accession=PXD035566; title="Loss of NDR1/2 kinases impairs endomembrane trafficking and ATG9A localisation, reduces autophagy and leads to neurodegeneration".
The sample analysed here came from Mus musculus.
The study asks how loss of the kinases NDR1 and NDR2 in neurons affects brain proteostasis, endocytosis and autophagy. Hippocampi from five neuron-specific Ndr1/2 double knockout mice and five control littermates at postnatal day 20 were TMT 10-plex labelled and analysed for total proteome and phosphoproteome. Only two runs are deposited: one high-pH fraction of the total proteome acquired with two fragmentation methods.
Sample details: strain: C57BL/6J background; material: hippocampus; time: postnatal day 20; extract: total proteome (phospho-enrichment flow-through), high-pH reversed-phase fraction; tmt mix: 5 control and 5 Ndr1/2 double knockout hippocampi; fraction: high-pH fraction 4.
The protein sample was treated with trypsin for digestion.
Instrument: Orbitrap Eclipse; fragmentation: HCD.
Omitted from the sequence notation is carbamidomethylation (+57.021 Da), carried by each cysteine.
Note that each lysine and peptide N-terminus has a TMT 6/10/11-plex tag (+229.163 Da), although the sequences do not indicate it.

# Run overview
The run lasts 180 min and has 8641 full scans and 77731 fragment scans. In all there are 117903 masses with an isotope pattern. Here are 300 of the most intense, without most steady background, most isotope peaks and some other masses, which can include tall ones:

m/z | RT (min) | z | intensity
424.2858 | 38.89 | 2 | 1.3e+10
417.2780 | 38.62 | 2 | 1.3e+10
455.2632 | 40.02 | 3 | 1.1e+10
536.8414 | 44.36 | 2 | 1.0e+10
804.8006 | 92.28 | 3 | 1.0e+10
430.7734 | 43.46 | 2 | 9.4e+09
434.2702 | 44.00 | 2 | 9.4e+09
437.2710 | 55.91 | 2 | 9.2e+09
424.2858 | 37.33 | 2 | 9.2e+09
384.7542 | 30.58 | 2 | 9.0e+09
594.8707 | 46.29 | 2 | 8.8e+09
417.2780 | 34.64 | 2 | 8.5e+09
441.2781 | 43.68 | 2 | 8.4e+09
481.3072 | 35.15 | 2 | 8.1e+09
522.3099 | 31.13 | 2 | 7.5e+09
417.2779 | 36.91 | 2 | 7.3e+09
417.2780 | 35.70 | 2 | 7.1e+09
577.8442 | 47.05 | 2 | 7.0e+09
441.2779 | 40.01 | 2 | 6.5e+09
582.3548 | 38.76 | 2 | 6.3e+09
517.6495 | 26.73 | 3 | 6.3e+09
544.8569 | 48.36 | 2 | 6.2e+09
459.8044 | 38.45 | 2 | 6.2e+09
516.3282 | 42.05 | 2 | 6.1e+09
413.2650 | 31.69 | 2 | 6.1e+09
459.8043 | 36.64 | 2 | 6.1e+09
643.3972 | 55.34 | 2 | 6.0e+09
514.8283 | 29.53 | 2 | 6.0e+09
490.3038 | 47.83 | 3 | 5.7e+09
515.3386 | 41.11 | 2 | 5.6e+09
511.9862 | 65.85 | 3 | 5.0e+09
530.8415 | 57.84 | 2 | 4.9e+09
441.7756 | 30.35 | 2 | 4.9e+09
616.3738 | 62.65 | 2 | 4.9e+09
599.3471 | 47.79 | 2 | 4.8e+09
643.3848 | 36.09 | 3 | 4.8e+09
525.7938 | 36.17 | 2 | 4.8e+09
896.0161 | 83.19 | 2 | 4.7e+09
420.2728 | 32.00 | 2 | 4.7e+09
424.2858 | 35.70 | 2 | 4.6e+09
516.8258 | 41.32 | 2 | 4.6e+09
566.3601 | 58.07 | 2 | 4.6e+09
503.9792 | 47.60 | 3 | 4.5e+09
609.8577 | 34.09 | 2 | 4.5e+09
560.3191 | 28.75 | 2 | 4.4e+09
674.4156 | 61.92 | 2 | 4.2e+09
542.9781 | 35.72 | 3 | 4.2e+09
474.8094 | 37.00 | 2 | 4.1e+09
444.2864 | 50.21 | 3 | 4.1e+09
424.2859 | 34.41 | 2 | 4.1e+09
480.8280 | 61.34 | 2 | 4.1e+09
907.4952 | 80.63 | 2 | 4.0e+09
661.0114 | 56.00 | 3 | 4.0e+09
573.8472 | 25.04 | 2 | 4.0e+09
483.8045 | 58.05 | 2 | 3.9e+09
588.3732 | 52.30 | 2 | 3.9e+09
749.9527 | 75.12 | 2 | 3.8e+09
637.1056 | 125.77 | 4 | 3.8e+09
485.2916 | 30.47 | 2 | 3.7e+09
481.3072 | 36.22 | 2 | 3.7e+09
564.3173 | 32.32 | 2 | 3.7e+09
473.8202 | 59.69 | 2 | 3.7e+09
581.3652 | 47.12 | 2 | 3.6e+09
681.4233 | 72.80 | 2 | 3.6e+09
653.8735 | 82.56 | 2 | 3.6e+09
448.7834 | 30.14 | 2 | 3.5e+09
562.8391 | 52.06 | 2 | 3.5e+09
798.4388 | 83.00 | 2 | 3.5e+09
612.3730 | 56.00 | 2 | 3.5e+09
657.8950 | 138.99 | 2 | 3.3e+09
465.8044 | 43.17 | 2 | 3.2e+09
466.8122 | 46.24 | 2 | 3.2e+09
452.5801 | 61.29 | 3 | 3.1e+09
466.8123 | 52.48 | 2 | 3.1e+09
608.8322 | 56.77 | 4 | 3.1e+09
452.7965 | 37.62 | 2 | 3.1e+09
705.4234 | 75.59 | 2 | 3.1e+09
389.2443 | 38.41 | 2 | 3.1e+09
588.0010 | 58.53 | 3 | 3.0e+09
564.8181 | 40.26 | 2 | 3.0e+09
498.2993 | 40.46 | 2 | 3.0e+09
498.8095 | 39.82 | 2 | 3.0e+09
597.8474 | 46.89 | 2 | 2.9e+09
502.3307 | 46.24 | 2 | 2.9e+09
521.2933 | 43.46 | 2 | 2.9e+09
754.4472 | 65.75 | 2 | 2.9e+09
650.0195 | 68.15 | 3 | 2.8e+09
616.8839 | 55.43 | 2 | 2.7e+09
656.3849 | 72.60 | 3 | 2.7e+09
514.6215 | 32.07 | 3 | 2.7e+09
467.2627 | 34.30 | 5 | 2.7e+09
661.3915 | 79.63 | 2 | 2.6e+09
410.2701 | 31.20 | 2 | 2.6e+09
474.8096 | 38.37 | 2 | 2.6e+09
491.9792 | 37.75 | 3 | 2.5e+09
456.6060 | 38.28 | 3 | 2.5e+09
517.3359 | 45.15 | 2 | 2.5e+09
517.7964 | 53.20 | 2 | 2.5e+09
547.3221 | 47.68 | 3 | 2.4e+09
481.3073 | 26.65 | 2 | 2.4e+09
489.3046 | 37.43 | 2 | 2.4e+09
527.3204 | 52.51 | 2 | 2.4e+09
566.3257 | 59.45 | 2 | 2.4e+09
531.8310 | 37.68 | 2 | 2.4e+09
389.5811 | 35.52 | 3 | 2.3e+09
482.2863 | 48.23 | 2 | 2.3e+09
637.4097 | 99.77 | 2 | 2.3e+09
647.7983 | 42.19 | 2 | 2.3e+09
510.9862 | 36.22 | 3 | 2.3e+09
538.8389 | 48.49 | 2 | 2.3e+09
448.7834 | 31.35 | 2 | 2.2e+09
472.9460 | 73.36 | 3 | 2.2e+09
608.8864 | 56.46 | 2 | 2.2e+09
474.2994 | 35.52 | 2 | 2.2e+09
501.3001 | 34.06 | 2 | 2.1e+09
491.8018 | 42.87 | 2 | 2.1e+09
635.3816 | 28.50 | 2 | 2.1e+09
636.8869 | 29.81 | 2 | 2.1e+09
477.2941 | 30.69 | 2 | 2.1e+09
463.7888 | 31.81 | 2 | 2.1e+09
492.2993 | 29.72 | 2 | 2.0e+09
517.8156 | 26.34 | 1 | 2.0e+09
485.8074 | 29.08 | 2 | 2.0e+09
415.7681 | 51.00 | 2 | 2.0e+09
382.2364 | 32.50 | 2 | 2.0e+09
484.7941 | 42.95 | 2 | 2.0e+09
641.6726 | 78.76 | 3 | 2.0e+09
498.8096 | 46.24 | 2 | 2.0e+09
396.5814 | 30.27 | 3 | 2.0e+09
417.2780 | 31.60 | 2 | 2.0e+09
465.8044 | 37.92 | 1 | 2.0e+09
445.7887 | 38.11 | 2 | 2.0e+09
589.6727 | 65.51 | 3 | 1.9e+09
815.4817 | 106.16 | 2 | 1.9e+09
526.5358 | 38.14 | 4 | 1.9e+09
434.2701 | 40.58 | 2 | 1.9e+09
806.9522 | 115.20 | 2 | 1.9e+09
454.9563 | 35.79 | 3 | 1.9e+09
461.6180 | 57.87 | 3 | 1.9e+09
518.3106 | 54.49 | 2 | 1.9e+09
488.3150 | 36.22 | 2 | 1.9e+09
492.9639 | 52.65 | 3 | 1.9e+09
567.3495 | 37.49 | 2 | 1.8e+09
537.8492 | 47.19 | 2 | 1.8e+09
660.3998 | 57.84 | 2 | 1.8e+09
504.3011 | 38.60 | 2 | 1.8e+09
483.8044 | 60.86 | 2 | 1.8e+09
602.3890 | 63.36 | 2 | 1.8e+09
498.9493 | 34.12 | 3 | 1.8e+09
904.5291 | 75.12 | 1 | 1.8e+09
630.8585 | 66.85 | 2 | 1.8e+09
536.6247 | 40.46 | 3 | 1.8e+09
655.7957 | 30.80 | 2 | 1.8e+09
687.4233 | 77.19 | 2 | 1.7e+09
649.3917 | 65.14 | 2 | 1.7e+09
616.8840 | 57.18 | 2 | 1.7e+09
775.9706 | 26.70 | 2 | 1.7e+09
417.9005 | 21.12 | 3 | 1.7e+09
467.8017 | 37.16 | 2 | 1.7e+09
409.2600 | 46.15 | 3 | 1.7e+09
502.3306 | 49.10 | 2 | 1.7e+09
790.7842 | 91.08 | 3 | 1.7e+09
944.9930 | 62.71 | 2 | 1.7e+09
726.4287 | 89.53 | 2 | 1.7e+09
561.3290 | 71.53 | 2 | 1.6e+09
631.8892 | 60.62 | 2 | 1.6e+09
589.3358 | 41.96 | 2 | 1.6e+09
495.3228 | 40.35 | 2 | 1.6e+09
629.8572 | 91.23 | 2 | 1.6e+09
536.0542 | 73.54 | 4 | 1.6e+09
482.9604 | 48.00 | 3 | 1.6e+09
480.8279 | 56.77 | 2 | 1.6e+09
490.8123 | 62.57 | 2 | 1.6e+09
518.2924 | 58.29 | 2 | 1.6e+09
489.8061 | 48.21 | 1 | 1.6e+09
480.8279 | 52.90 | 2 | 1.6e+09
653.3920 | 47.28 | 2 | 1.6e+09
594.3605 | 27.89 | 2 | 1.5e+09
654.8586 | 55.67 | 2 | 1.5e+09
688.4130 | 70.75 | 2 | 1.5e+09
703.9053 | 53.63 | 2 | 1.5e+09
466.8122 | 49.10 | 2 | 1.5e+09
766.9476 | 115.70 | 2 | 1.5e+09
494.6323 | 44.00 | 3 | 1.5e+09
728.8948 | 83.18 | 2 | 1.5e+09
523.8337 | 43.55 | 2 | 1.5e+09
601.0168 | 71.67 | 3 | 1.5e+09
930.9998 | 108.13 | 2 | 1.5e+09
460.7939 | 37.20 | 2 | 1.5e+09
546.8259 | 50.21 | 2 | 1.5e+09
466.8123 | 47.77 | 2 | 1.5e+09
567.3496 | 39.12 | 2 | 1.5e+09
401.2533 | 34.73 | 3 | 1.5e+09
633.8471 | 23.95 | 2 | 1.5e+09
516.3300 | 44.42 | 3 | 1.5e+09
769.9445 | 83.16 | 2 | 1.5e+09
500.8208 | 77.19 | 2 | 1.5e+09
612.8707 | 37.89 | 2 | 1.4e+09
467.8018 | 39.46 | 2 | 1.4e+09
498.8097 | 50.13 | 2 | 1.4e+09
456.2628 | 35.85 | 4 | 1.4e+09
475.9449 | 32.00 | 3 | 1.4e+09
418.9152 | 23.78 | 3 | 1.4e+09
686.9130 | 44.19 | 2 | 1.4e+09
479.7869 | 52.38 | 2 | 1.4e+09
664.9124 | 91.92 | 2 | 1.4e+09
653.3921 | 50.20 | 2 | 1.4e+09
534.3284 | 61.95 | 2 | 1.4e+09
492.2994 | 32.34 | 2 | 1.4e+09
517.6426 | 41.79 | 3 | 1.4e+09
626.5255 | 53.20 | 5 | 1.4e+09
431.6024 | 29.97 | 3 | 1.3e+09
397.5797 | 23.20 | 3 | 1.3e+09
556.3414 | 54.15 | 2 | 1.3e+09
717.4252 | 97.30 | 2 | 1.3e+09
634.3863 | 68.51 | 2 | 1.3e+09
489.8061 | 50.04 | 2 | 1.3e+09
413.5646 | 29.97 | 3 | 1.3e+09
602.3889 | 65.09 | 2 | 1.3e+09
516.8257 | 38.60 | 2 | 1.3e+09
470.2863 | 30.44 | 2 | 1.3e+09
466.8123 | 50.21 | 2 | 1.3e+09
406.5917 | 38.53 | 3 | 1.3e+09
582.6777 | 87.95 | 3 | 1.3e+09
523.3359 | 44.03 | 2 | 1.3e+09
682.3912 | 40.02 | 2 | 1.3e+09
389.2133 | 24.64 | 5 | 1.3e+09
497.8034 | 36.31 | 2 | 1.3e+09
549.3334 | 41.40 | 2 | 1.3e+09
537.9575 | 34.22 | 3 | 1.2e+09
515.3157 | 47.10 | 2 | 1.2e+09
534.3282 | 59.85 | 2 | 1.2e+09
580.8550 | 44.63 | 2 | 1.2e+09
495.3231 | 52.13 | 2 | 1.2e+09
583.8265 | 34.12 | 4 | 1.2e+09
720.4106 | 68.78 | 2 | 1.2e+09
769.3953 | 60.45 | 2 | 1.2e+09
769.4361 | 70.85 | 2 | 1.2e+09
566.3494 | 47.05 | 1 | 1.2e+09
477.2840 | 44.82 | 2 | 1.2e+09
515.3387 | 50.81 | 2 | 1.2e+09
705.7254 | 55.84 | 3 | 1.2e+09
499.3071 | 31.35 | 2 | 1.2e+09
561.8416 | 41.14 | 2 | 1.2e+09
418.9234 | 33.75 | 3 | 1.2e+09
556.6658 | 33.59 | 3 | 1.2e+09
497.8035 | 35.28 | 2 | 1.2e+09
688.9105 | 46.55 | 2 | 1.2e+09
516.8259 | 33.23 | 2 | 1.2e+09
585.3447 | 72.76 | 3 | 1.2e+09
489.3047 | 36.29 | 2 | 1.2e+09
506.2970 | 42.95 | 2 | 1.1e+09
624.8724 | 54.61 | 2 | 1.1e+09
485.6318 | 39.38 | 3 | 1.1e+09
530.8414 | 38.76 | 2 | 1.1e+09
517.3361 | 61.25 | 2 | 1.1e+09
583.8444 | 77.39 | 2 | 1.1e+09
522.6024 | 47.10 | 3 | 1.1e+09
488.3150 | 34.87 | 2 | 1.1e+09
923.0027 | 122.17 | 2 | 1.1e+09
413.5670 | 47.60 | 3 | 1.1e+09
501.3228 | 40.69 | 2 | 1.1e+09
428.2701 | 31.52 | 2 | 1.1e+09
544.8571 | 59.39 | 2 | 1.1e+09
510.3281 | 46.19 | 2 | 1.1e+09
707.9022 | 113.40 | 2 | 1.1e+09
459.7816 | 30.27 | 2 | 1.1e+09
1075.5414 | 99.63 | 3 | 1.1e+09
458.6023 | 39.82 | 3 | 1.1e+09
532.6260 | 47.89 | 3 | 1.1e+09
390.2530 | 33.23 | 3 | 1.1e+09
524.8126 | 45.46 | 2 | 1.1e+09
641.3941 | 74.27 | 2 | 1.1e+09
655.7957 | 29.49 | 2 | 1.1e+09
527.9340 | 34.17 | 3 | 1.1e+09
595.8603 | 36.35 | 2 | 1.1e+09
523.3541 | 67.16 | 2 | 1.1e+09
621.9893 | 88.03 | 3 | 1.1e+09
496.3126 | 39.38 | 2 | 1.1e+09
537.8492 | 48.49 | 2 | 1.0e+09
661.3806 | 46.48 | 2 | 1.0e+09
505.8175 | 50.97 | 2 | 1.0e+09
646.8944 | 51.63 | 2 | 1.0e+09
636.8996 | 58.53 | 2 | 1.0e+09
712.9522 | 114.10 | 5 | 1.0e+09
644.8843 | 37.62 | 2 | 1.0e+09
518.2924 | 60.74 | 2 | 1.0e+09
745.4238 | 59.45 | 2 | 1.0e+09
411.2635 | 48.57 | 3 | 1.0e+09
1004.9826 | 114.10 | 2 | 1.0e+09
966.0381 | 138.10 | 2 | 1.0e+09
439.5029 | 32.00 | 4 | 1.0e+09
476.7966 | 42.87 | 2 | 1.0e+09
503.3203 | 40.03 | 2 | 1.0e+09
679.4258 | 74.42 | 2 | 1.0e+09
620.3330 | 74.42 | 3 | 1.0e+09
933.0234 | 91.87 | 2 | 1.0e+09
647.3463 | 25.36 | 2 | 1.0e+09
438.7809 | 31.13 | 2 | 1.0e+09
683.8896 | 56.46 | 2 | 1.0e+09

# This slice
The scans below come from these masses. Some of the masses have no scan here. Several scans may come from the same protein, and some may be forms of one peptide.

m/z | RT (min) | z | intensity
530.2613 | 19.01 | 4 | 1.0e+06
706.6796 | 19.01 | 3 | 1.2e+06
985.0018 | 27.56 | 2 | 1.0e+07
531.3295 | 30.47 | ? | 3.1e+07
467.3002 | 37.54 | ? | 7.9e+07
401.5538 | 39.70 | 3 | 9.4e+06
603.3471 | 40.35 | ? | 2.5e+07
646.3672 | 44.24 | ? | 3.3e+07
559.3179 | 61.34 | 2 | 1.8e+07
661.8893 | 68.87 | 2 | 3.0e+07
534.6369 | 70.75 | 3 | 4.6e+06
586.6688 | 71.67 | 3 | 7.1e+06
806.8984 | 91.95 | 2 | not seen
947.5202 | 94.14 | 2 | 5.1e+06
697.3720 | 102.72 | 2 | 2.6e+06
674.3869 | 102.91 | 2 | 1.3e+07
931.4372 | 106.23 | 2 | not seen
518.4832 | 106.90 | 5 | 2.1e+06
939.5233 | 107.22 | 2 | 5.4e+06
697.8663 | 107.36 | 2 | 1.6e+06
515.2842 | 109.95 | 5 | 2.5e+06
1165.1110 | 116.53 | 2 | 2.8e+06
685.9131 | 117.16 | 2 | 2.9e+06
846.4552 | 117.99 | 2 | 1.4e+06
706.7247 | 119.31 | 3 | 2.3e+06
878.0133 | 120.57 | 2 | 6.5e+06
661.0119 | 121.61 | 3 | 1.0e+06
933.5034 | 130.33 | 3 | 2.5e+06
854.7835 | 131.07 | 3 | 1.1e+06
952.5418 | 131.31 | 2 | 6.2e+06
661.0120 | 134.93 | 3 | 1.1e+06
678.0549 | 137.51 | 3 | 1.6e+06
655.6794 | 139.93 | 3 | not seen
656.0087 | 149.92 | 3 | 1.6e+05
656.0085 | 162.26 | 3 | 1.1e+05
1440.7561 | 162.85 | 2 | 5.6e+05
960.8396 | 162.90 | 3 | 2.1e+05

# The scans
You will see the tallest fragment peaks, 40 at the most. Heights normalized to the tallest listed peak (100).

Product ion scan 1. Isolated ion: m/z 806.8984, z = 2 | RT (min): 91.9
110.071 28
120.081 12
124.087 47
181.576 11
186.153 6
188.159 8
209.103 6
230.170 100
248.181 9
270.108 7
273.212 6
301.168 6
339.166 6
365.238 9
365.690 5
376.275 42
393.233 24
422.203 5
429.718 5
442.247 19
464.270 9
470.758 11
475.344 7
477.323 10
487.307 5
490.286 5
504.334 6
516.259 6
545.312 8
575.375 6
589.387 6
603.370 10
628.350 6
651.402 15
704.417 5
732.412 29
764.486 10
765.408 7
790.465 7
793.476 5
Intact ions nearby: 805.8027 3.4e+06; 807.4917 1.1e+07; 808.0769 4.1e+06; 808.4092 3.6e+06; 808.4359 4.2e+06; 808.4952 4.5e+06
What each peak is: none made
First choice: unidentified

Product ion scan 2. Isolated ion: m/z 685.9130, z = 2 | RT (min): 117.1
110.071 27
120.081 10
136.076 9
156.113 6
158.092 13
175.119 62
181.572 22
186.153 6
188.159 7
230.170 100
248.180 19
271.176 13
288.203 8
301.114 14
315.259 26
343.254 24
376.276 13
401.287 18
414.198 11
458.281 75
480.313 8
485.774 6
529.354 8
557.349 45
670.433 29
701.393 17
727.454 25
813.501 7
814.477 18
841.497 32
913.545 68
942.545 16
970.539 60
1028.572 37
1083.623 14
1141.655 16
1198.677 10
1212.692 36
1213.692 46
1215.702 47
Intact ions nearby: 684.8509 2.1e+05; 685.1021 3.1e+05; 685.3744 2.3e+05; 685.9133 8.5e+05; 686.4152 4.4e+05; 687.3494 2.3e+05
What each peak is:
175.119  y1
288.203  y2
401.287  y3
701.393  y6
814.477  y7
913.545  y8
1028.572  y9
343.254  b1
458.281  b2
557.349  b3
670.433  b4
727.454  b5
841.497  b6
970.539  b7
1083.623  b8
158.092  y1-NH3
271.176  y2-NH3
315.259  a1
529.354  a3
813.501  a6
942.545  a7
301.114  GNE internal
414.198  IGNE internal
230.170  intact tag
First choice: IDVIGNEILR
Est. probability: 99%
Protein: CAP-Gly domain-containing linker protein 3 (Clip3, B9EHT4)

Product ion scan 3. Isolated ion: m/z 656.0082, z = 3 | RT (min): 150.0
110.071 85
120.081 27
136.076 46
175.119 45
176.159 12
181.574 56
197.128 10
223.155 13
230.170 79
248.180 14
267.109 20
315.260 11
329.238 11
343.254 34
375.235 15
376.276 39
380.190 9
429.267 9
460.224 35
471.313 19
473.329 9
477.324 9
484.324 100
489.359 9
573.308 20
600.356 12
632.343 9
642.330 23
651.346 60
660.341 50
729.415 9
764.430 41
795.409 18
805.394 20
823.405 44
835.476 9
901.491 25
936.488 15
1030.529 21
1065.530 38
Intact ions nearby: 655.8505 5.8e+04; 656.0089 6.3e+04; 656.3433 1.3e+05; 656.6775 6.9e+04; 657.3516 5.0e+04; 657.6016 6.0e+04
What each peak is:
175.119  y1
375.235  y3
651.346  y5
764.430  y6
901.491  y7
1030.529  y8
460.224  b2
573.308  b3
660.341  b4
823.405  b5
936.488  b6
1065.530  b7
642.330  b4-H2O
805.394  b5-H2O
632.343  a4
795.409  a5
267.109  EH internal
380.190  IEH internal
110.071  H immonium
120.081  F immonium
136.076  Y immonium
230.170  intact tag
First choice: DN[Deamidated]LSYIEHIFEISR
Est. probability: 98%
Protein: Astrocytic phosphoprotein PEA-15 (Pea15, Q62048)

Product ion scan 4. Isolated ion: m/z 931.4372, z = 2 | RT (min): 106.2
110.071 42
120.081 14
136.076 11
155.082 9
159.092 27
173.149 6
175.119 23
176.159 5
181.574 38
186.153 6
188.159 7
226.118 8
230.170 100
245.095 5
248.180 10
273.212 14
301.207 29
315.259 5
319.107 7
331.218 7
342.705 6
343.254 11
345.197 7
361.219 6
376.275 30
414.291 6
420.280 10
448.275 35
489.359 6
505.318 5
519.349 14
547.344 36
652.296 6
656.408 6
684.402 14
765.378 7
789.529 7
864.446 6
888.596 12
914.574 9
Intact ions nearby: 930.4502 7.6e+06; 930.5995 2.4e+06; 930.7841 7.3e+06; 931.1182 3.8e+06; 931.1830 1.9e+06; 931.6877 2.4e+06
What each peak is: none made
First choice: unidentified

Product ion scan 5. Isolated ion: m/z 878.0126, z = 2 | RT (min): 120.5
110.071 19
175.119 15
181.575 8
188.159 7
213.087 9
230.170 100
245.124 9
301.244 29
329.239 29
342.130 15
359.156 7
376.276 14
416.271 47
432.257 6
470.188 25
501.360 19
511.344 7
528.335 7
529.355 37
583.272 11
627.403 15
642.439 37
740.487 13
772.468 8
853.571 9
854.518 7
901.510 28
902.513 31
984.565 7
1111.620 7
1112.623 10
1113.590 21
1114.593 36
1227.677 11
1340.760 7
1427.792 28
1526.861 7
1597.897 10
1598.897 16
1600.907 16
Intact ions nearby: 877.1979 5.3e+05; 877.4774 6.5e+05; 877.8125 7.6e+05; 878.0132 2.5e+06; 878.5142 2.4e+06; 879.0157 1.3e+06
What each peak is:
175.119  y1
432.257  y4
772.468  y7
901.510  y8
1113.590  y10
329.239  b1
416.271  b2
529.355  b3
642.439  b4
854.518  b6
1111.620  b8
245.124  y2-NH3
511.344  b3-H2O
301.244  a1
501.360  a3
213.087  PD internal
342.130  PDE internal
470.188  PDEQ internal
583.272  PDEQI internal
230.170  intact tag
902.513  y8 M+1
First choice: VSLLPDEQIVGISR
Est. probability: 99%
Protein: Synaptotagmin-12 (Syt12, Q920N7)

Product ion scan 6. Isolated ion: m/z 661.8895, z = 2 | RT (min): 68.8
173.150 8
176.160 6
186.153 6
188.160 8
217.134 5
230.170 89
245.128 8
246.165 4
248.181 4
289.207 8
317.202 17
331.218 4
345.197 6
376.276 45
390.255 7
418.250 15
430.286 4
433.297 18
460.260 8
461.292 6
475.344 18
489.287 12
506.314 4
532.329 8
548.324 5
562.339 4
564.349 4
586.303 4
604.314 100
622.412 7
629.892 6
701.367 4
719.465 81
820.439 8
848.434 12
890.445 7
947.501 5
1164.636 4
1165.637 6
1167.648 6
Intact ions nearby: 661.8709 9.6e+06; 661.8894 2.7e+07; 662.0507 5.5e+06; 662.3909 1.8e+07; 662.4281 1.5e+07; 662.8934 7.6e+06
What each peak is:
376.276  y1
475.344  y2
622.412  y3
719.465  y4
317.202  b1
418.250  b2
489.287  b3
604.314  b4
701.367  b5
848.434  b6
947.501  b7
586.303  b4-H2O
289.207  a1
390.255  a2
461.292  a3
820.439  a6
217.134  PF-CO internal
245.128  PF internal
230.170  intact tag
First choice: STADPFVK
Est. probability: 99%
Protein: Synaptotagmin-12 (Syt12, Q920N7)

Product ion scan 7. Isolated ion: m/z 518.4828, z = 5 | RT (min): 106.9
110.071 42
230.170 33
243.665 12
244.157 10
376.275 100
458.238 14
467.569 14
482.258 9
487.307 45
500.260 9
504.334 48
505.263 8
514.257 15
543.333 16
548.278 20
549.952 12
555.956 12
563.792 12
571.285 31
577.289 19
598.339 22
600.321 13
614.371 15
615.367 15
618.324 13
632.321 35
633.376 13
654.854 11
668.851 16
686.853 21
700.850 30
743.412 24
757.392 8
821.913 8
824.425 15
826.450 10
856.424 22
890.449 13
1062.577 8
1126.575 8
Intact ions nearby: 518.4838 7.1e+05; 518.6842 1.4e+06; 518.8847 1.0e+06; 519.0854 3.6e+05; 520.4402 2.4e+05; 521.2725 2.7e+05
What each peak is:
376.275  y1
504.334  y2
633.376  y3
543.333  b3
614.371  b4
743.412  b5
890.449  b6
514.257  b7(2+)
1126.575  b8
563.792  b8(2+)
632.321  b9(2+)
700.850  b10(2+)
467.569  b10(3+)
757.392  b11(2+)
505.263  b11(3+)
821.913  b12(2+)
548.278  b12(3+)
577.289  b13(3+)
487.307  y2-NH3
244.157  y2-NH3(2+)
615.367  y3-H2O
826.450  b6-CH4SO
1062.577  b8-CH4SO
856.424  b13-H2O(2+)
110.071  H immonium
230.170  intact tag
First choice: LAEAEM[Oxidation]HVHHLESLLEQK
Est. probability: 99%
Protein: ELKS/Rab6-interacting/CAST family member 1 (Erc1, Q99MI1)

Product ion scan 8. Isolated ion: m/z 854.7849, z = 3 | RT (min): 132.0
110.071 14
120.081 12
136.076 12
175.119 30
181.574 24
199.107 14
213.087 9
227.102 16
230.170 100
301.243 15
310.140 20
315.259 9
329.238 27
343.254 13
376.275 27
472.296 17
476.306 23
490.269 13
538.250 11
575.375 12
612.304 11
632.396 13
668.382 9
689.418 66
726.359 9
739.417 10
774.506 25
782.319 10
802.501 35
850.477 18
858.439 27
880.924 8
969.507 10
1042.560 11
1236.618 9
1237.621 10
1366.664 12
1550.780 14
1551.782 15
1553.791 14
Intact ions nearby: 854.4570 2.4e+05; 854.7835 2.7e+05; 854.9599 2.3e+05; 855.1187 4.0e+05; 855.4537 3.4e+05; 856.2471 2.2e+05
What each peak is:
175.119  y1
490.269  y8(2+)
612.304  y10(2+)
726.359  y12(2+)
880.924  y15(2+)
329.238  b1
476.306  b2
575.375  b3
632.396  b4
689.418  b5
802.501  b6
301.243  a1
774.506  a6
310.140  PPD internal
538.250  PPDID internal
120.081  F immonium
230.170  intact tag
First choice: VFVGGLPPDIDEDEITASFRR
Est. probability: 99%
Protein: Cytoplasmic polyadenylation element-binding protein 2 (Cpeb2, Q812E0) (or a close relative)
Apparently also in the isolation window: LEAAEDIAYQLSR/2 at m/z 854.46, with b2 472.296, y7 850.477, b6 858.439, b8 1042.560, y11 1236.618

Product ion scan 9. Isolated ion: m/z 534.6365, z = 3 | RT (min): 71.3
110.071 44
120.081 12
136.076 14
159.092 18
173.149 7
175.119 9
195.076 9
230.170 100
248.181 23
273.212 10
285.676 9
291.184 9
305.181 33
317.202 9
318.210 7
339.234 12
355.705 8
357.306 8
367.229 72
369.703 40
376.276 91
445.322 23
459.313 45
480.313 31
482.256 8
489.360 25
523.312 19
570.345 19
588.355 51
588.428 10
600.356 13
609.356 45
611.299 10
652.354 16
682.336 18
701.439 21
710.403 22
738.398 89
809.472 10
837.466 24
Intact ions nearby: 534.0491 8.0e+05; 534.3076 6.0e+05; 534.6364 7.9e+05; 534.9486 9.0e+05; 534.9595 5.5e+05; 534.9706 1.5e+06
What each peak is:
376.276  y1
523.312  y2
652.354  y3
367.229  b1
480.313  b2
609.356  b3
305.181  b3(2+)
738.398  b4
369.703  b4(2+)
837.466  b5
459.313  y2-CH4SO
588.355  y3-CH4SO
701.439  y4-CH4SO
339.234  a1
710.403  a4
809.472  a5
110.071  H immonium
230.170  intact tag
First choice: HLEEVLEM[Oxidation]K
Est. probability: 99%
Protein: ELKS/Rab6-interacting/CAST family member 1 (Erc1, Q99MI1)

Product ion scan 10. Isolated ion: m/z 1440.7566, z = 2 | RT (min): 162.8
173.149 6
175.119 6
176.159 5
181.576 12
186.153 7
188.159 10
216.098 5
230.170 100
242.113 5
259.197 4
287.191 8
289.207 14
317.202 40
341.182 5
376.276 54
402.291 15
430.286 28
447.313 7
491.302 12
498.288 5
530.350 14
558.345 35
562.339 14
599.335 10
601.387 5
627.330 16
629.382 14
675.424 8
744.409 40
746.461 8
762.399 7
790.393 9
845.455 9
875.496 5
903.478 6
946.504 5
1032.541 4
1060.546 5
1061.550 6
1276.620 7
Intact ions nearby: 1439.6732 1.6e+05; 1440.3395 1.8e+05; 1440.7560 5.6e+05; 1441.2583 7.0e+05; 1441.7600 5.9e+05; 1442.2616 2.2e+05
What each peak is:
376.276  y1
491.302  y2
562.339  y3
675.424  y4
746.461  y5
875.496  y6
317.202  b1
430.286  b2
558.345  b3
629.382  b4
744.409  b5
845.455  b6
946.504  b7
1060.546  b8
1276.620  b10
289.207  a1
402.291  a2
530.350  a3
601.387  a4
216.098  TN internal
230.170  intact tag
1061.550  b8 M+1
First choice: SLQADTTNTDTALTTLEEALADK
Est. probability: 99%
Protein: ELKS/Rab6-interacting/CAST family member 1 (Erc1, Q99MI1)

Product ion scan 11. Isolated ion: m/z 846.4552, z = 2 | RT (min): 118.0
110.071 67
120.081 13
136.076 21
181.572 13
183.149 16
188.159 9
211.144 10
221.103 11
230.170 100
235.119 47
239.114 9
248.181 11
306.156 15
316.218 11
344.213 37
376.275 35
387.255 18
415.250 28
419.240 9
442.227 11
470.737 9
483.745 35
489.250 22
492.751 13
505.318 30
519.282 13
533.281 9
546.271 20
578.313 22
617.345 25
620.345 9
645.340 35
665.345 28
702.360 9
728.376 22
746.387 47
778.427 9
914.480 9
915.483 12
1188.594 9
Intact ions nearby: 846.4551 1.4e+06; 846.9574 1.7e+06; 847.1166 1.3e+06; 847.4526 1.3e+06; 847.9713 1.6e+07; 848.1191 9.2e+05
What each peak is:
376.275  y1
505.318  y2
620.345  y3
914.480  y5
344.213  b1
415.250  b2
578.313  b3
665.345  b4
778.427  b5
316.218  a1
387.255  a2
120.081  F immonium
136.076  Y immonium
230.170  intact tag
First choice: NAYSIFFDEK
Est. probability: 99%
Protein: Synaptotagmin-12 (Syt12, Q920N7)

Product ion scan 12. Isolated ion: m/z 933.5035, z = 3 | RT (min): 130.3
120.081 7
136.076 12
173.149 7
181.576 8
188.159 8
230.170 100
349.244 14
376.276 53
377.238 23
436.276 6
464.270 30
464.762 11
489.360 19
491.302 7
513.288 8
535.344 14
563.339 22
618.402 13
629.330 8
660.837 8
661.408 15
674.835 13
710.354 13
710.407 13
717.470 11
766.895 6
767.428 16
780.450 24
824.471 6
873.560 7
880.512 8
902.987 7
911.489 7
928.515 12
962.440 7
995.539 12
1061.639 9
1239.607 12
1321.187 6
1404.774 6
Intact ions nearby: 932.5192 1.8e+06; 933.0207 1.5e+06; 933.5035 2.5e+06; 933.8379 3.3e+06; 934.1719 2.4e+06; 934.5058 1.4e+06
What each peak is:
376.276  y1
489.360  y2
618.402  y3
717.470  y4
873.560  y6
1061.639  y8
780.450  y12(2+)
377.238  b1
464.270  b2
563.339  b3
710.407  b4
767.428  b5
880.512  b6
995.539  b7
1239.607  b9
349.244  a1
436.276  a2
535.344  a3
120.081  F immonium
230.170  intact tag
First choice: FSVFGIDEDERNVSTGVVELK
Est. probability: 99%
Protein: Synaptotagmin-12 (Syt12, Q920N7)

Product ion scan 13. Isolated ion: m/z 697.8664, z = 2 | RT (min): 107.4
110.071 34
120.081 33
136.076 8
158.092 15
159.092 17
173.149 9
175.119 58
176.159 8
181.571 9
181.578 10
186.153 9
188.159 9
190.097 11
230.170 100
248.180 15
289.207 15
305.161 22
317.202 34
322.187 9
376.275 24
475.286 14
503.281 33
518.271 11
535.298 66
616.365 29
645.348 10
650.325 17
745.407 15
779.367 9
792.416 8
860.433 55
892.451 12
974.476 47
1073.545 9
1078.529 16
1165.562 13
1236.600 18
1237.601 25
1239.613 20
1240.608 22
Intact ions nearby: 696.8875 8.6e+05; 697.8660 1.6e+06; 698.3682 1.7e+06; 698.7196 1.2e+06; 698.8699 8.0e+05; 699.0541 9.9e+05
What each peak is:
175.119  y1
322.187  y2
535.298  y4
650.325  y5
779.367  y6
892.451  y7
1078.529  y8
317.202  b1
503.281  b2
616.365  b3
745.407  b4
860.433  b5
974.476  b6
1073.545  b7
158.092  y1-NH3
305.161  y2-NH3
518.271  y4-NH3
289.207  a1
475.286  a2
120.081  F immonium
159.092  W immonium
230.170  intact tag
First choice: SWIEDNVFR
Est. probability: 99%
Protein: Cytoplasmic polyadenylation element-binding protein 2 (Cpeb2, Q812E0)

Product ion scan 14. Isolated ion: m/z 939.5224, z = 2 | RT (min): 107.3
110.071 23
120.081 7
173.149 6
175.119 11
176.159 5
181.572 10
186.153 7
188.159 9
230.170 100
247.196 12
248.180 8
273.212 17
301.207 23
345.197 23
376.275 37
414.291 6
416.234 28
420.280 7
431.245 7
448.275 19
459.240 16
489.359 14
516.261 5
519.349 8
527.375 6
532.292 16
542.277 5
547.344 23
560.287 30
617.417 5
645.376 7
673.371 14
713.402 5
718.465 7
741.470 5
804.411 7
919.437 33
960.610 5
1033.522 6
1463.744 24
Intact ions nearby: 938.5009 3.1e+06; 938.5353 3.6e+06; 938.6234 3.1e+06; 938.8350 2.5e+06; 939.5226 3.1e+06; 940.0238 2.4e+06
What each peak is:
376.275  y1
489.359  y2
617.417  y3
718.465  y4
345.197  b1
459.240  b2
560.287  b3
673.371  b4
804.411  b5
919.437  b6
542.277  b3-H2O
431.245  a2
532.292  a3
645.376  a4
230.170  intact tag
First choice: DNTIMDLQTQLK
Est. probability: 99%
Protein: ELKS/Rab6-interacting/CAST family member 1 (Erc1, Q99MI1)

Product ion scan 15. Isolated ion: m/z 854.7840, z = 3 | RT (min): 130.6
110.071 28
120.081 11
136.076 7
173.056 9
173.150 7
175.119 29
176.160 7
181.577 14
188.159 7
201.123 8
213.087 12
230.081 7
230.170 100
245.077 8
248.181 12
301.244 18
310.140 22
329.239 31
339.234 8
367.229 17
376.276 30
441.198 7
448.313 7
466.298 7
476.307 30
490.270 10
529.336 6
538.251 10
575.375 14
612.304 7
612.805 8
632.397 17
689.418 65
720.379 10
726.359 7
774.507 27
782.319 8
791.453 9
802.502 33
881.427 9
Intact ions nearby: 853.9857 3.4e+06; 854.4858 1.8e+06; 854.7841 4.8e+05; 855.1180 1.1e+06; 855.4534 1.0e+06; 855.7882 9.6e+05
The same precursor as scan 8. The peaks in common include scan 8's b3, b4, b5, b6, y1, y8(2+), y10(2+) and y12(2+).
What each peak is:
175.119  y1
490.270  y8(2+)
612.304  y10(2+)
726.359  y12(2+)
329.239  b1
476.307  b2
575.375  b3
632.397  b4
689.418  b5
802.502  b6
720.379  y6-NH3
301.244  a1
448.313  a2
774.507  a6
213.087  PD internal
245.077  DE internal
310.140  PPD internal
441.198  PDID internal
538.251  PPDID internal
120.081  F immonium
230.170  intact tag
612.805  y10(2+) M+1
First choice: VFVGGLPPDIDEDEITASFRR
Est. probability: 99%
Protein: Cytoplasmic polyadenylation element-binding protein 2 (Cpeb2, Q812E0) (or a close relative)

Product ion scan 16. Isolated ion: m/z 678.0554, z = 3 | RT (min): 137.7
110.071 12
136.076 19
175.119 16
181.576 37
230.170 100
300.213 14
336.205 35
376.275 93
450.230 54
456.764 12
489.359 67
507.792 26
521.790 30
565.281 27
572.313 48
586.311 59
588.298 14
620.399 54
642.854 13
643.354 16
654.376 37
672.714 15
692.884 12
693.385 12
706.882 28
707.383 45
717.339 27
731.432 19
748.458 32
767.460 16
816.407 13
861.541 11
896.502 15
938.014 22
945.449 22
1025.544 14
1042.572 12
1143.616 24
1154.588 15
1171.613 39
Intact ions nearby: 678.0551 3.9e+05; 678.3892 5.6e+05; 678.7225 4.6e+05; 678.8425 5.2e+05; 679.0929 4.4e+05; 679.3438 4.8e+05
What each peak is:
376.275  y1
489.359  y2
620.399  y3
748.458  y4
861.541  y5
336.205  b4(2+)
1042.572  b7
521.790  b7(2+)
1171.613  b8
586.311  b8(2+)
642.854  b9(2+)
706.882  b10(2+)
731.432  y4-NH3
654.376  b4-NH3
767.460  b5-NH3
896.502  b6-NH3
1025.544  b7-NH3
1154.588  b8-NH3
1143.616  a8
230.170  intact tag
643.354  b9(2+) M+1
707.383  b10(2+) M+1
First choice: GLRDLEEEIQMLK
Est. probability: 99%
Protein: ELKS/Rab6-interacting/CAST family member 1 (Erc1, Q99MI1)
Apparently also in the isolation window: WGDEVEYMLVSFDHENRK/4 at m/z 678.84, with b3 588.298, b4 717.339, b5 816.407, b6 945.449

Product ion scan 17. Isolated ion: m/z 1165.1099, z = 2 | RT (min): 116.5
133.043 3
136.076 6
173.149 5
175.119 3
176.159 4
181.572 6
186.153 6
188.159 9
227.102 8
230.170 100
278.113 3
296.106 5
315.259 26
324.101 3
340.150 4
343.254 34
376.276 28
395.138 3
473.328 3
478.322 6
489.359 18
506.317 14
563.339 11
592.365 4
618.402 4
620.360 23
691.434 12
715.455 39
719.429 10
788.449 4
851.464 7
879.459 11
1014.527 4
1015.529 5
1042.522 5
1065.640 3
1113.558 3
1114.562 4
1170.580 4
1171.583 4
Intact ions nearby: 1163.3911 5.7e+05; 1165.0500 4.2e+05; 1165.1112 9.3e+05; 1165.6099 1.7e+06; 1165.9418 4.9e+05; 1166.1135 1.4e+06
What each peak is:
376.276  y1
489.359  y2
618.402  y3
715.455  y4
343.254  b1
506.317  b2
563.339  b3
620.360  b4
719.429  b5
879.459  b6
1042.522  b7
1113.558  b8
1170.580  b9
315.259  a1
478.322  a2
592.365  a4
691.434  a5
851.464  a6
1014.527  a7
227.102  PE internal
278.113  YGG internal
296.106  CY-CO internal
324.101  CY internal
395.138  CYA internal
133.043  C(cam) immonium
136.076  Y immonium
230.170  intact tag
1015.529  a7 M+1
1114.562  b8 M+1
1171.583  b9 M+1
First choice: LYGGVCYAGIDTDPELK
Est. probability: 99%
Protein: Cytoplasmic polyadenylation element-binding protein 2 (Cpeb2, Q812E0) (or a close relative)

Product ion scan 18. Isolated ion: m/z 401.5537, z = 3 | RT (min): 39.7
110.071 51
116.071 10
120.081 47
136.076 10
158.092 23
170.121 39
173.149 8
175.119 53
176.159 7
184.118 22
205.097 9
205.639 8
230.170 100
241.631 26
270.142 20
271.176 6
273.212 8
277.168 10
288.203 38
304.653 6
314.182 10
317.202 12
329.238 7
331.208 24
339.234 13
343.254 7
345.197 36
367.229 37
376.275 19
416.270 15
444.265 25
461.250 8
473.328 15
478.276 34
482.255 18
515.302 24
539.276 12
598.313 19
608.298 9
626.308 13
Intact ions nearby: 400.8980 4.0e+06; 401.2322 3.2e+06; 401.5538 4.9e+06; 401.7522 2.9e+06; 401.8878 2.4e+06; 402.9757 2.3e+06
What each peak is:
175.119  y1
331.208  y3
478.276  y4
367.229  b1
184.118  b1(2+)
482.255  b2
241.631  b2(2+)
539.276  b3
270.142  b3(2+)
626.308  b4
158.092  y1-NH3
314.182  y3-NH3
461.250  y4-NH3
608.298  b4-H2O
304.653  b4-H2O(2+)
339.234  a1
598.313  a4
205.097  FG internal
110.071  H immonium
120.081  F immonium
230.170  intact tag
First choice: HDGSVFGVR
Est. probability: 99%
Protein: CAP-Gly domain-containing linker protein 3 (Clip3, B9EHT4)

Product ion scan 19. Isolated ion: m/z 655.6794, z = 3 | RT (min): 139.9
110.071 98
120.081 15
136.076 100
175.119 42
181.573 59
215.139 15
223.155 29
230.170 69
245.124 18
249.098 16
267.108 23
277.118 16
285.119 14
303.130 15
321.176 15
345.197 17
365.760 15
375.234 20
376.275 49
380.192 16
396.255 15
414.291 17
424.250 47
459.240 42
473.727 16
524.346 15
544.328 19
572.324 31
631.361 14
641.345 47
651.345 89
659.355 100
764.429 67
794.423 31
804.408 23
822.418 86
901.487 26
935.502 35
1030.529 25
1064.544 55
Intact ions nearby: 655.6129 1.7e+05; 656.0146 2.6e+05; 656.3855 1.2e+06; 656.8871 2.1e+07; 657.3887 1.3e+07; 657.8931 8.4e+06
Against scan 3, this peptide measures about 0.99 Da lighter. The peaks in common include scan 3's y1, y3, y5, y6, y7 and y8. Moved by the same mass: that scan's b2 to 459.240, b3 to 572.324, b4 to 659.355, b5 to 822.418, b6 to 935.502.
What each peak is:
175.119  y1
375.234  y3
651.345  y5
764.429  y6
901.487  y7
1030.529  y8
345.197  b1
459.240  b2
572.324  b3
659.355  b4
822.418  b5
935.502  b6
1064.544  b7
245.124  y2-NH3
641.345  b4-H2O
804.408  b5-H2O
544.328  a3
631.361  a4
794.423  a5
249.098  EH-H2O internal
267.108  EH internal
277.118  FE internal
380.192  IEH internal
110.071  H immonium
120.081  F immonium
136.076  Y immonium
230.170  intact tag
First choice: DNLSYIEHIFEISR
Est. probability: 99%
Protein: Astrocytic phosphoprotein PEA-15 (Pea15, Q62048)

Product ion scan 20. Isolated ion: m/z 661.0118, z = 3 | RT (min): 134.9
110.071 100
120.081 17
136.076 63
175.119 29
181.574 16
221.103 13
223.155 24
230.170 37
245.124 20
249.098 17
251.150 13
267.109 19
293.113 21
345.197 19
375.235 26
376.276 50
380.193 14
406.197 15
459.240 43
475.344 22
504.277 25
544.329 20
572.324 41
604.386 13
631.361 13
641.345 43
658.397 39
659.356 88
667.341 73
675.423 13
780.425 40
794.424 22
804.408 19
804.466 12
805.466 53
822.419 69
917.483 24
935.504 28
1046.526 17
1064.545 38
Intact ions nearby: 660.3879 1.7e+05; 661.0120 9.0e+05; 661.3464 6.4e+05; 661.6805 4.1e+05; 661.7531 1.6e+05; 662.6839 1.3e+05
What each peak is: none made
First choice: unknown

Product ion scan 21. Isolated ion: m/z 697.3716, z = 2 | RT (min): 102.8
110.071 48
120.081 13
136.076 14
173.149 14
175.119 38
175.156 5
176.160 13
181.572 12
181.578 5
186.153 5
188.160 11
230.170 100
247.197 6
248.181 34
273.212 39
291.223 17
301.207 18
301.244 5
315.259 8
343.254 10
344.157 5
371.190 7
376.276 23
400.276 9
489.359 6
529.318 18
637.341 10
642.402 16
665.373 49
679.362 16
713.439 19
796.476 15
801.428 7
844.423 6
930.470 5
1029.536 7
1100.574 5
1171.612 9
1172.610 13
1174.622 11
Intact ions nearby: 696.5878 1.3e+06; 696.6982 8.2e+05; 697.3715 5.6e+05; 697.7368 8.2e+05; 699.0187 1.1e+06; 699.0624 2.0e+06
What each peak is:
175.119  y1
301.207  b1
400.276  b2
529.318  b3
642.402  b4
713.439  b5
801.428  y7-CH4SO
930.470  y8-CH4SO
1029.536  y9-CH4SO
796.476  b6-CH4SO
273.212  a1
665.373  prec-CH4SO(2+)
230.170  intact tag
First choice: AVELAM[Oxidation]IMDR
Est. probability: 50%
Other possibilities: AVELAMIM[Oxidation]DR 45%
The doubt is over which residue is modified.
Protein: Cytoplasmic polyadenylation element-binding protein 2 (Cpeb2, Q812E0) (or a close relative)

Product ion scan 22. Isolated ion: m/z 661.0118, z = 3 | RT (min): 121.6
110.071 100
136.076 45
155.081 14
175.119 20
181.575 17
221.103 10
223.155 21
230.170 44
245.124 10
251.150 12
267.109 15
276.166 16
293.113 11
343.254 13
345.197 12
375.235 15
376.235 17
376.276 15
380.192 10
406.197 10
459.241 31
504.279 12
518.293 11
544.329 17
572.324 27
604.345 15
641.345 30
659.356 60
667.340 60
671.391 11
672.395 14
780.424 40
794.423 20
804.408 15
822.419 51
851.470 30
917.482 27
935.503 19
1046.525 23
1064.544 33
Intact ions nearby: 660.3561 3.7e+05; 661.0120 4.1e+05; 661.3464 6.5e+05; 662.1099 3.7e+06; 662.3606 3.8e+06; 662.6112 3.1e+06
What each peak is: none made
First choice: no peptide assigned

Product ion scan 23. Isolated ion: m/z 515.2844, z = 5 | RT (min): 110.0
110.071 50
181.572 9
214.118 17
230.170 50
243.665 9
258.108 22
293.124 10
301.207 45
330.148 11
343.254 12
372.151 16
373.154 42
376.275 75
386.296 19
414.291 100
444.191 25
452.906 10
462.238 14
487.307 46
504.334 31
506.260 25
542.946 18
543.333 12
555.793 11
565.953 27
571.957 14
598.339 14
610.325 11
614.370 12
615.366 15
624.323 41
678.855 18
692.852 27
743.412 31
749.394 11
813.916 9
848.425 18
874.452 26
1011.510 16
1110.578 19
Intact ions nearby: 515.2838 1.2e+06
Against scan 7, this peptide measures about 15.99 Da lighter. Shared peaks include that scan's b3, b4, b5, y1 and y2. Shifted by that mass, divided by the ion's charge: scan 7's b6 to 874.452, b7(2+) to 506.260, b8 to 1110.578, b8(2+) to 555.793, b9(2+) to 624.323.
What each peak is:
376.275  y1
504.334  y2
343.254  b1
414.291  b2
543.333  b3
614.370  b4
743.412  b5
874.452  b6
1011.510  b7
506.260  b7(2+)
1110.578  b8
555.793  b8(2+)
624.323  b9(2+)
692.852  b10(2+)
462.238  b10(3+)
749.394  b11(2+)
813.916  b12(2+)
542.946  b12(3+)
571.957  b13(3+)
487.307  y2-NH3
615.366  y3-H2O
848.425  b13-H2O(2+)
386.296  a2
258.108  EQ internal
110.071  H immonium
230.170  intact tag
First choice: LAEAEMHVHHLESLLEQK
Est. probability: 99%
Protein: ELKS/Rab6-interacting/CAST family member 1 (Erc1, Q99MI1)

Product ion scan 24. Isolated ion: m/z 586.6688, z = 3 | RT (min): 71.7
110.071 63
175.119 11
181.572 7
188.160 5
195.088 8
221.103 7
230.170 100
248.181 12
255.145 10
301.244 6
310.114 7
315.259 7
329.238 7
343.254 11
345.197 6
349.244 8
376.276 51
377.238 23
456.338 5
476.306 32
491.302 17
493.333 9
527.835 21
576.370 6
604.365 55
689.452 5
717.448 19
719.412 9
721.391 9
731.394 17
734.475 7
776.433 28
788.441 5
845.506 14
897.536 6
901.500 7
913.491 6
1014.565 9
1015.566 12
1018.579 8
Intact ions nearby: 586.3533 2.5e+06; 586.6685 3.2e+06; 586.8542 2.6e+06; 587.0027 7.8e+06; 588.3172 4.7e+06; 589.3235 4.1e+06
What each peak is:
376.276  y1
491.302  y2
719.412  y4
776.433  y5
913.491  y6
377.238  b1
476.306  b2
604.365  b3
717.448  b4
845.506  b5
349.244  a1
576.370  a3
689.452  a4
195.088  HG internal
310.114  HGD internal
110.071  H immonium
230.170  intact tag
First choice: FVQLQHGDIDK
Est. probability: 99%
Protein: Cytoplasmic polyadenylation element-binding protein 2 (Cpeb2, Q812E0)

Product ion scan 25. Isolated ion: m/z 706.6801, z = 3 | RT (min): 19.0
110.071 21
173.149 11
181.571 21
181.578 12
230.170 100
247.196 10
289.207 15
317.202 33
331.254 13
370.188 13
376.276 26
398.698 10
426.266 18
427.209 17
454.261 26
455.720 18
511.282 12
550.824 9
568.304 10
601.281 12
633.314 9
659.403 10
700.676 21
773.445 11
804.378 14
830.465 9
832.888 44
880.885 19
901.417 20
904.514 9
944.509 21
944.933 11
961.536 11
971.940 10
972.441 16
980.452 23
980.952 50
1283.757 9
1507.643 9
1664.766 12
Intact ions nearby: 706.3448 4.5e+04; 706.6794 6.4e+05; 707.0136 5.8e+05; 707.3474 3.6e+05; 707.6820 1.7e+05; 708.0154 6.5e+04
What each peak is:
376.276  y1
904.514  y8
961.536  y9
633.314  y12(2+)
804.378  y18(2+)
1664.766  y19
832.888  y19(2+)
901.417  y20(2+)
601.281  y20(3+)
317.202  b1
454.261  b2
511.282  b3
568.304  b4
370.188  b7(2+)
398.698  b8(2+)
427.209  b9(2+)
455.720  b10(2+)
659.403  y4-NH3
773.445  y6-NH3
830.465  y7-NH3
944.509  y9-NH3
289.207  a1
426.266  a2
700.676  prec-H2O(3+)
110.071  H immonium
230.170  intact tag
First choice: SHGGGGGGGGSCGGGGGGSRK
Est. probability: 99%
Protein: Putative ATP-dependent RNA helicase DHX57 (Dhx57, Q6P5D3)

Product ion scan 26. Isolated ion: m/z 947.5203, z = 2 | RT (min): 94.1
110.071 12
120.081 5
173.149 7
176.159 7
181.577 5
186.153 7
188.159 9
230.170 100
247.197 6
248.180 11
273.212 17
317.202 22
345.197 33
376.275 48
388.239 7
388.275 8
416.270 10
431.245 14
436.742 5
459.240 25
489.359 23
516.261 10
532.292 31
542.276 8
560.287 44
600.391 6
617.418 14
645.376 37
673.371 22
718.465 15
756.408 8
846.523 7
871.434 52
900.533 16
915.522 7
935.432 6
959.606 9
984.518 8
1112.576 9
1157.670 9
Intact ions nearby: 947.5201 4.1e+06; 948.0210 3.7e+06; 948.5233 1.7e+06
Compared with scan 14, this peptide measures about 16.00 Da heavier. Recurring here: that scan's b1, b2, b3, b4, y1, y2, y3 and y4. Shifted by that mass: that scan's b6 to 935.432.
What each peak is:
376.275  y1
489.359  y2
617.418  y3
718.465  y4
846.523  y5
959.606  y6
345.197  b1
459.240  b2
560.287  b3
673.371  b4
935.432  b6
600.391  y3-NH3
1157.670  y8-CH4SO
542.276  b3-H2O
756.408  b5-CH4SO
871.434  b6-CH4SO
984.518  b7-CH4SO
1112.576  b8-CH4SO
317.202  a1
431.245  a2
532.292  a3
645.376  a4
915.522  prec-CH4SO(2+)
230.170  intact tag
First choice: DNTIM[Oxidation]DLQTQLK
Est. probability: 99%
Protein: ELKS/Rab6-interacting/CAST family member 1 (Erc1, Q99MI1)

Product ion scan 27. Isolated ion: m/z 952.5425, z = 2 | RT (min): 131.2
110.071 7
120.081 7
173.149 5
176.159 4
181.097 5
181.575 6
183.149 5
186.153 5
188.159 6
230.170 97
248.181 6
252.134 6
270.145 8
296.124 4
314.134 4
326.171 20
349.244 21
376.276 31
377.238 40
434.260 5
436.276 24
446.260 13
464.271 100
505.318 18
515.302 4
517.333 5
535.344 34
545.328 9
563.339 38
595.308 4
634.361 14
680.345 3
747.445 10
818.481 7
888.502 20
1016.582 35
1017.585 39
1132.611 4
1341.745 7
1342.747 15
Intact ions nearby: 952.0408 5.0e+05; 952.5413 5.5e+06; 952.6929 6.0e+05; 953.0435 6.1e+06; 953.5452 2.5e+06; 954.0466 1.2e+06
What each peak is:
376.276  y1
505.318  y2
634.361  y3
747.445  y4
818.481  y5
1016.582  y7
1341.745  y10
377.238  b1
464.271  b2
563.339  b3
888.502  b6
446.260  b2-H2O
545.328  b3-H2O
349.244  a1
436.276  a2
535.344  a3
252.134  PTA-H2O internal
270.145  PTA internal
296.124  DPT-H2O internal
314.134  DPT internal
326.171  PLD internal
595.308  PLDPTA internal
120.081  F immonium
230.170  intact tag
1017.585  y7 M+1
First choice: FSVPLDPTALEEK
Est. probability: 99%
Protein: Synaptotagmin-12 (Syt12, Q920N7)

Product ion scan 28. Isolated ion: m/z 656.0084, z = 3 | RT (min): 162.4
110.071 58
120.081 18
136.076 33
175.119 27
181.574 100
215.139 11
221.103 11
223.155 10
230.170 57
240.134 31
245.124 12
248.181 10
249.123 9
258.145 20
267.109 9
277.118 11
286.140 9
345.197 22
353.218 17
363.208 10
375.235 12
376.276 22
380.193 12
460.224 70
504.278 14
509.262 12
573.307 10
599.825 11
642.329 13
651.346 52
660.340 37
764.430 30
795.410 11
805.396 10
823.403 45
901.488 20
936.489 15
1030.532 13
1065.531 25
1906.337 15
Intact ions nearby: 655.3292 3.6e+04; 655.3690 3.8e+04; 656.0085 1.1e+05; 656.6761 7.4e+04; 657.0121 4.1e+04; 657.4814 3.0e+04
The same precursor as scan 3, but 12 min later. The peaks in common include that scan's b6, b7, y1, y3, y5, y6, y7 and y8.
What each peak is:
175.119  y1
375.235  y3
504.278  y4
651.346  y5
764.430  y6
901.488  y7
1030.532  y8
345.197  b1
460.224  b2
573.307  b3
660.340  b4
823.403  b5
936.489  b6
1065.531  b7
245.124  y2-NH3
642.329  b4-H2O
805.396  b5-H2O
795.410  a5
249.123  FE-CO internal
267.109  EH internal
277.118  FE internal
380.193  IEH internal
110.071  H immonium
120.081  F immonium
136.076  Y immonium
230.170  intact tag
First choice: DN[Deamidated]LSYIEHIFEISR
Est. probability: 99%
Protein: Astrocytic phosphoprotein PEA-15 (Pea15, Q62048)

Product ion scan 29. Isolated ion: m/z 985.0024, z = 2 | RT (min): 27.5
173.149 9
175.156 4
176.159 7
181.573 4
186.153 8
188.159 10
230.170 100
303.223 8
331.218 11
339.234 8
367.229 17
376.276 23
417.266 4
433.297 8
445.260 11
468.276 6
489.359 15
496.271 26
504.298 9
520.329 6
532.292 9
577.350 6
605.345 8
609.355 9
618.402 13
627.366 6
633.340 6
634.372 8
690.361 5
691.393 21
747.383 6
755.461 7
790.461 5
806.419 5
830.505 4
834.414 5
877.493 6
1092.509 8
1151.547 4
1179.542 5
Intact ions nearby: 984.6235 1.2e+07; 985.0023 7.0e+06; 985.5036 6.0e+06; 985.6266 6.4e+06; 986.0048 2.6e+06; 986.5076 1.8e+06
What each peak is:
376.276  y1
433.297  y2
520.329  y3
577.350  y4
634.372  y5
691.393  y6
790.461  y7
877.493  y8
496.271  y9(2+)
331.218  b1
445.260  b2
532.292  b3
633.340  b4
690.361  b5
747.383  b6
834.414  b7
1092.509  b10
1179.542  b11
303.223  a1
417.266  a2
504.298  a3
605.345  a4
806.419  a7
1151.547  a11
230.170  intact tag
First choice: TNSTGGSSGNSVGGGSGK
Est. probability: 99%
Protein: ELKS/Rab6-interacting/CAST family member 1 (Erc1, Q99MI1)

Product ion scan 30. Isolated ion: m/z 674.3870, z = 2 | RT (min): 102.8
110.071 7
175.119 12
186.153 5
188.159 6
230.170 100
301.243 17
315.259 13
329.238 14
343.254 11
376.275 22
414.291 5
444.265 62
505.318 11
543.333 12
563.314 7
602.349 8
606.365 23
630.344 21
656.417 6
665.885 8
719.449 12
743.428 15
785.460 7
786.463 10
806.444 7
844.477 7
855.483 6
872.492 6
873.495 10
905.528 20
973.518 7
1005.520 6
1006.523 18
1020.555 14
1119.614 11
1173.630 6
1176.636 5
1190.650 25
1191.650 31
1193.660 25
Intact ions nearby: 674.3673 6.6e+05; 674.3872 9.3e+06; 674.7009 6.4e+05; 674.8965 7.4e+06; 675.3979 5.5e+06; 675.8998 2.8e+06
What each peak is:
175.119  y1
563.314  y5
1005.520  y9
343.254  b1
414.291  b2
543.333  b3
656.417  b4
785.460  b5
872.492  b6
315.259  a1
230.170  intact tag
First choice: IAELESLTSR
Est. probability: 99%
Protein: ELKS/Rab6-interacting/CAST family member 1 (Erc1, Q99MI1)

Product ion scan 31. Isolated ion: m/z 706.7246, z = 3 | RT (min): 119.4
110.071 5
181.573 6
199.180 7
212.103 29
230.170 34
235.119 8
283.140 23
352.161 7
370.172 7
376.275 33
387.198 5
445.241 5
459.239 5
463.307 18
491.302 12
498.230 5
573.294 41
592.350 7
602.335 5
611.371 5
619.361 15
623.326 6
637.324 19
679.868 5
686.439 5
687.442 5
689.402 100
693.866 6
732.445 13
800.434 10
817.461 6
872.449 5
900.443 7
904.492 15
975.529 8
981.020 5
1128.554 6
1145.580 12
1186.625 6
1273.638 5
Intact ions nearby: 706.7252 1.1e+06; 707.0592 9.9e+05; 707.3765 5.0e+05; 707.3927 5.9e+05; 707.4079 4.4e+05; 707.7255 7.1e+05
What each peak is:
376.275  y1
491.302  y2
619.361  y3
732.445  y4
459.239  b5(2+)
1145.580  b7
573.294  b7(2+)
1273.638  b8
637.324  b8(2+)
693.866  b9(2+)
602.335  y3-NH3
592.350  y8-H2O(2+)
611.371  b3-NH3
900.443  b5-NH3
1128.554  b7-NH3
230.170  intact tag
First choice: ELRCELDQLLQDK
Est. probability: 99%
Protein: Putative ATP-dependent RNA helicase DHX57 (Dhx57, Q6P5D3)

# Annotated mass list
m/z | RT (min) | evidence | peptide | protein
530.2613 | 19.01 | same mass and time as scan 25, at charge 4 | SHGGGGGGGGSCGGGGGGSRK | Dhx57
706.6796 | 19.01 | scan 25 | SHGGGGGGGGSCGGGGGGSRK | Dhx57
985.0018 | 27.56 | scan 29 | TNSTGGSSGNSVGGGSGK | Erc1
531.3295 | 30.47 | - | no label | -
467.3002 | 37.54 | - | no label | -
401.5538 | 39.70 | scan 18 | HDGSVFGVR | Clip3
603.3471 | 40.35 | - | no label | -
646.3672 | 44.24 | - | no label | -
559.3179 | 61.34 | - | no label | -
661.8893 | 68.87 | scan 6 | STADPFVK | Syt12
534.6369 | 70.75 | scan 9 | HLEEVLEM[Oxidation]K | Erc1
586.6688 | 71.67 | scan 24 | FVQLQHGDIDK | Cpeb2
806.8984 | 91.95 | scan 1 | no label | -
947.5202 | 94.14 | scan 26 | DNTIM[Oxidation]DLQTQLK | Erc1
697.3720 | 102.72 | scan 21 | AVELAM[Oxidation]IMDR (site uncertain) | Cpeb2 (or a close relative)
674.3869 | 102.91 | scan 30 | IAELESLTSR | Erc1
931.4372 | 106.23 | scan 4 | no label | -
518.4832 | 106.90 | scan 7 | LAEAEM[Oxidation]HVHHLESLLEQK | Erc1
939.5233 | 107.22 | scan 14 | DNTIMDLQTQLK | Erc1
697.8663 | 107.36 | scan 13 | SWIEDNVFR | Cpeb2
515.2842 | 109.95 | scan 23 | LAEAEMHVHHLESLLEQK | Erc1
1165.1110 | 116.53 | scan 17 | LYGGVCYAGIDTDPELK | Cpeb2 (or a close relative)
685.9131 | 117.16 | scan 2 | IDVIGNEILR | Clip3
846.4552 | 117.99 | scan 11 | NAYSIFFDEK | Syt12
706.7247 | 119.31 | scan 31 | ELRCELDQLLQDK | Dhx57
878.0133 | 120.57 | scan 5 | VSLLPDEQIVGISR | Syt12
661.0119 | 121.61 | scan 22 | no label | -
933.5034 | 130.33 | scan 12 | FSVFGIDEDERNVSTGVVELK | Syt12
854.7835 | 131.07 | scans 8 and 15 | VFVGGLPPDIDEDEITASFRR | Cpeb2 (or a close relative)
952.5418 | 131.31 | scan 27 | FSVPLDPTALEEK | Syt12
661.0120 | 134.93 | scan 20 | no label | -
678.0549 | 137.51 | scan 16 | GLRDLEEEIQMLK | Erc1
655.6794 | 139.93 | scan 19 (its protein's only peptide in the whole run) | DNLSYIEHIFEISR | Pea15 (rests on one peptide)
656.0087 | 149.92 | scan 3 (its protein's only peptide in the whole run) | DN[Deamidated]LSYIEHIFEISR | Pea15 (rests on one peptide)
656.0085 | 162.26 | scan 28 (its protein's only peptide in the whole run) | DN[Deamidated]LSYIEHIFEISR | Pea15 (rests on one peptide)
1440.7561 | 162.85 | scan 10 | SLQADTTNTDTALTTLEEALADK | Erc1
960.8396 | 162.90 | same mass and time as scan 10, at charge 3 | SLQADTTNTDTALTTLEEALADK | Erc1

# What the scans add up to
- Scans 2 and 18: 2 peptides of CAP-Gly domain-containing linker protein 3 (Clip3, B9EHT4). These scans cover residues 96-105 and 457-465 of its 547 residues.
- Scans 5, 6, 11, 12 and 27: 5 peptides of Synaptotagmin-12 (Syt12, Q920N7). These scans cover residues 194-207, 211-233, 237-257 and 317-324 of its 421 residues.
- Scans 7, 9, 10, 14, 16, 23, 26, 29 and 30: 7 peptides of ELKS/Rab6-interacting/CAST family member 1 (Erc1, Q99MI1). These scans cover residues 35-52, 148-159, 336-353, 397-409, 603-625, 779-788 and 923-931 of its 1120 residues.
- Scans 8, 13, 15, 17, 21 and 24: 5 peptides of Cytoplasmic polyadenylation element-binding protein 2 (Cpeb2, Q812E0). These scans cover residues 123-131, 266-286, 385-411 and 435-445 of its 521 residues. 3 of the peptides could also come from a close relative.
- Scans 25 and 31: 2 peptides of Putative ATP-dependent RNA helicase DHX57 (Dhx57, Q6P5D3). These scans cover residues 33-53 and 1348-1360 of its 1388 residues.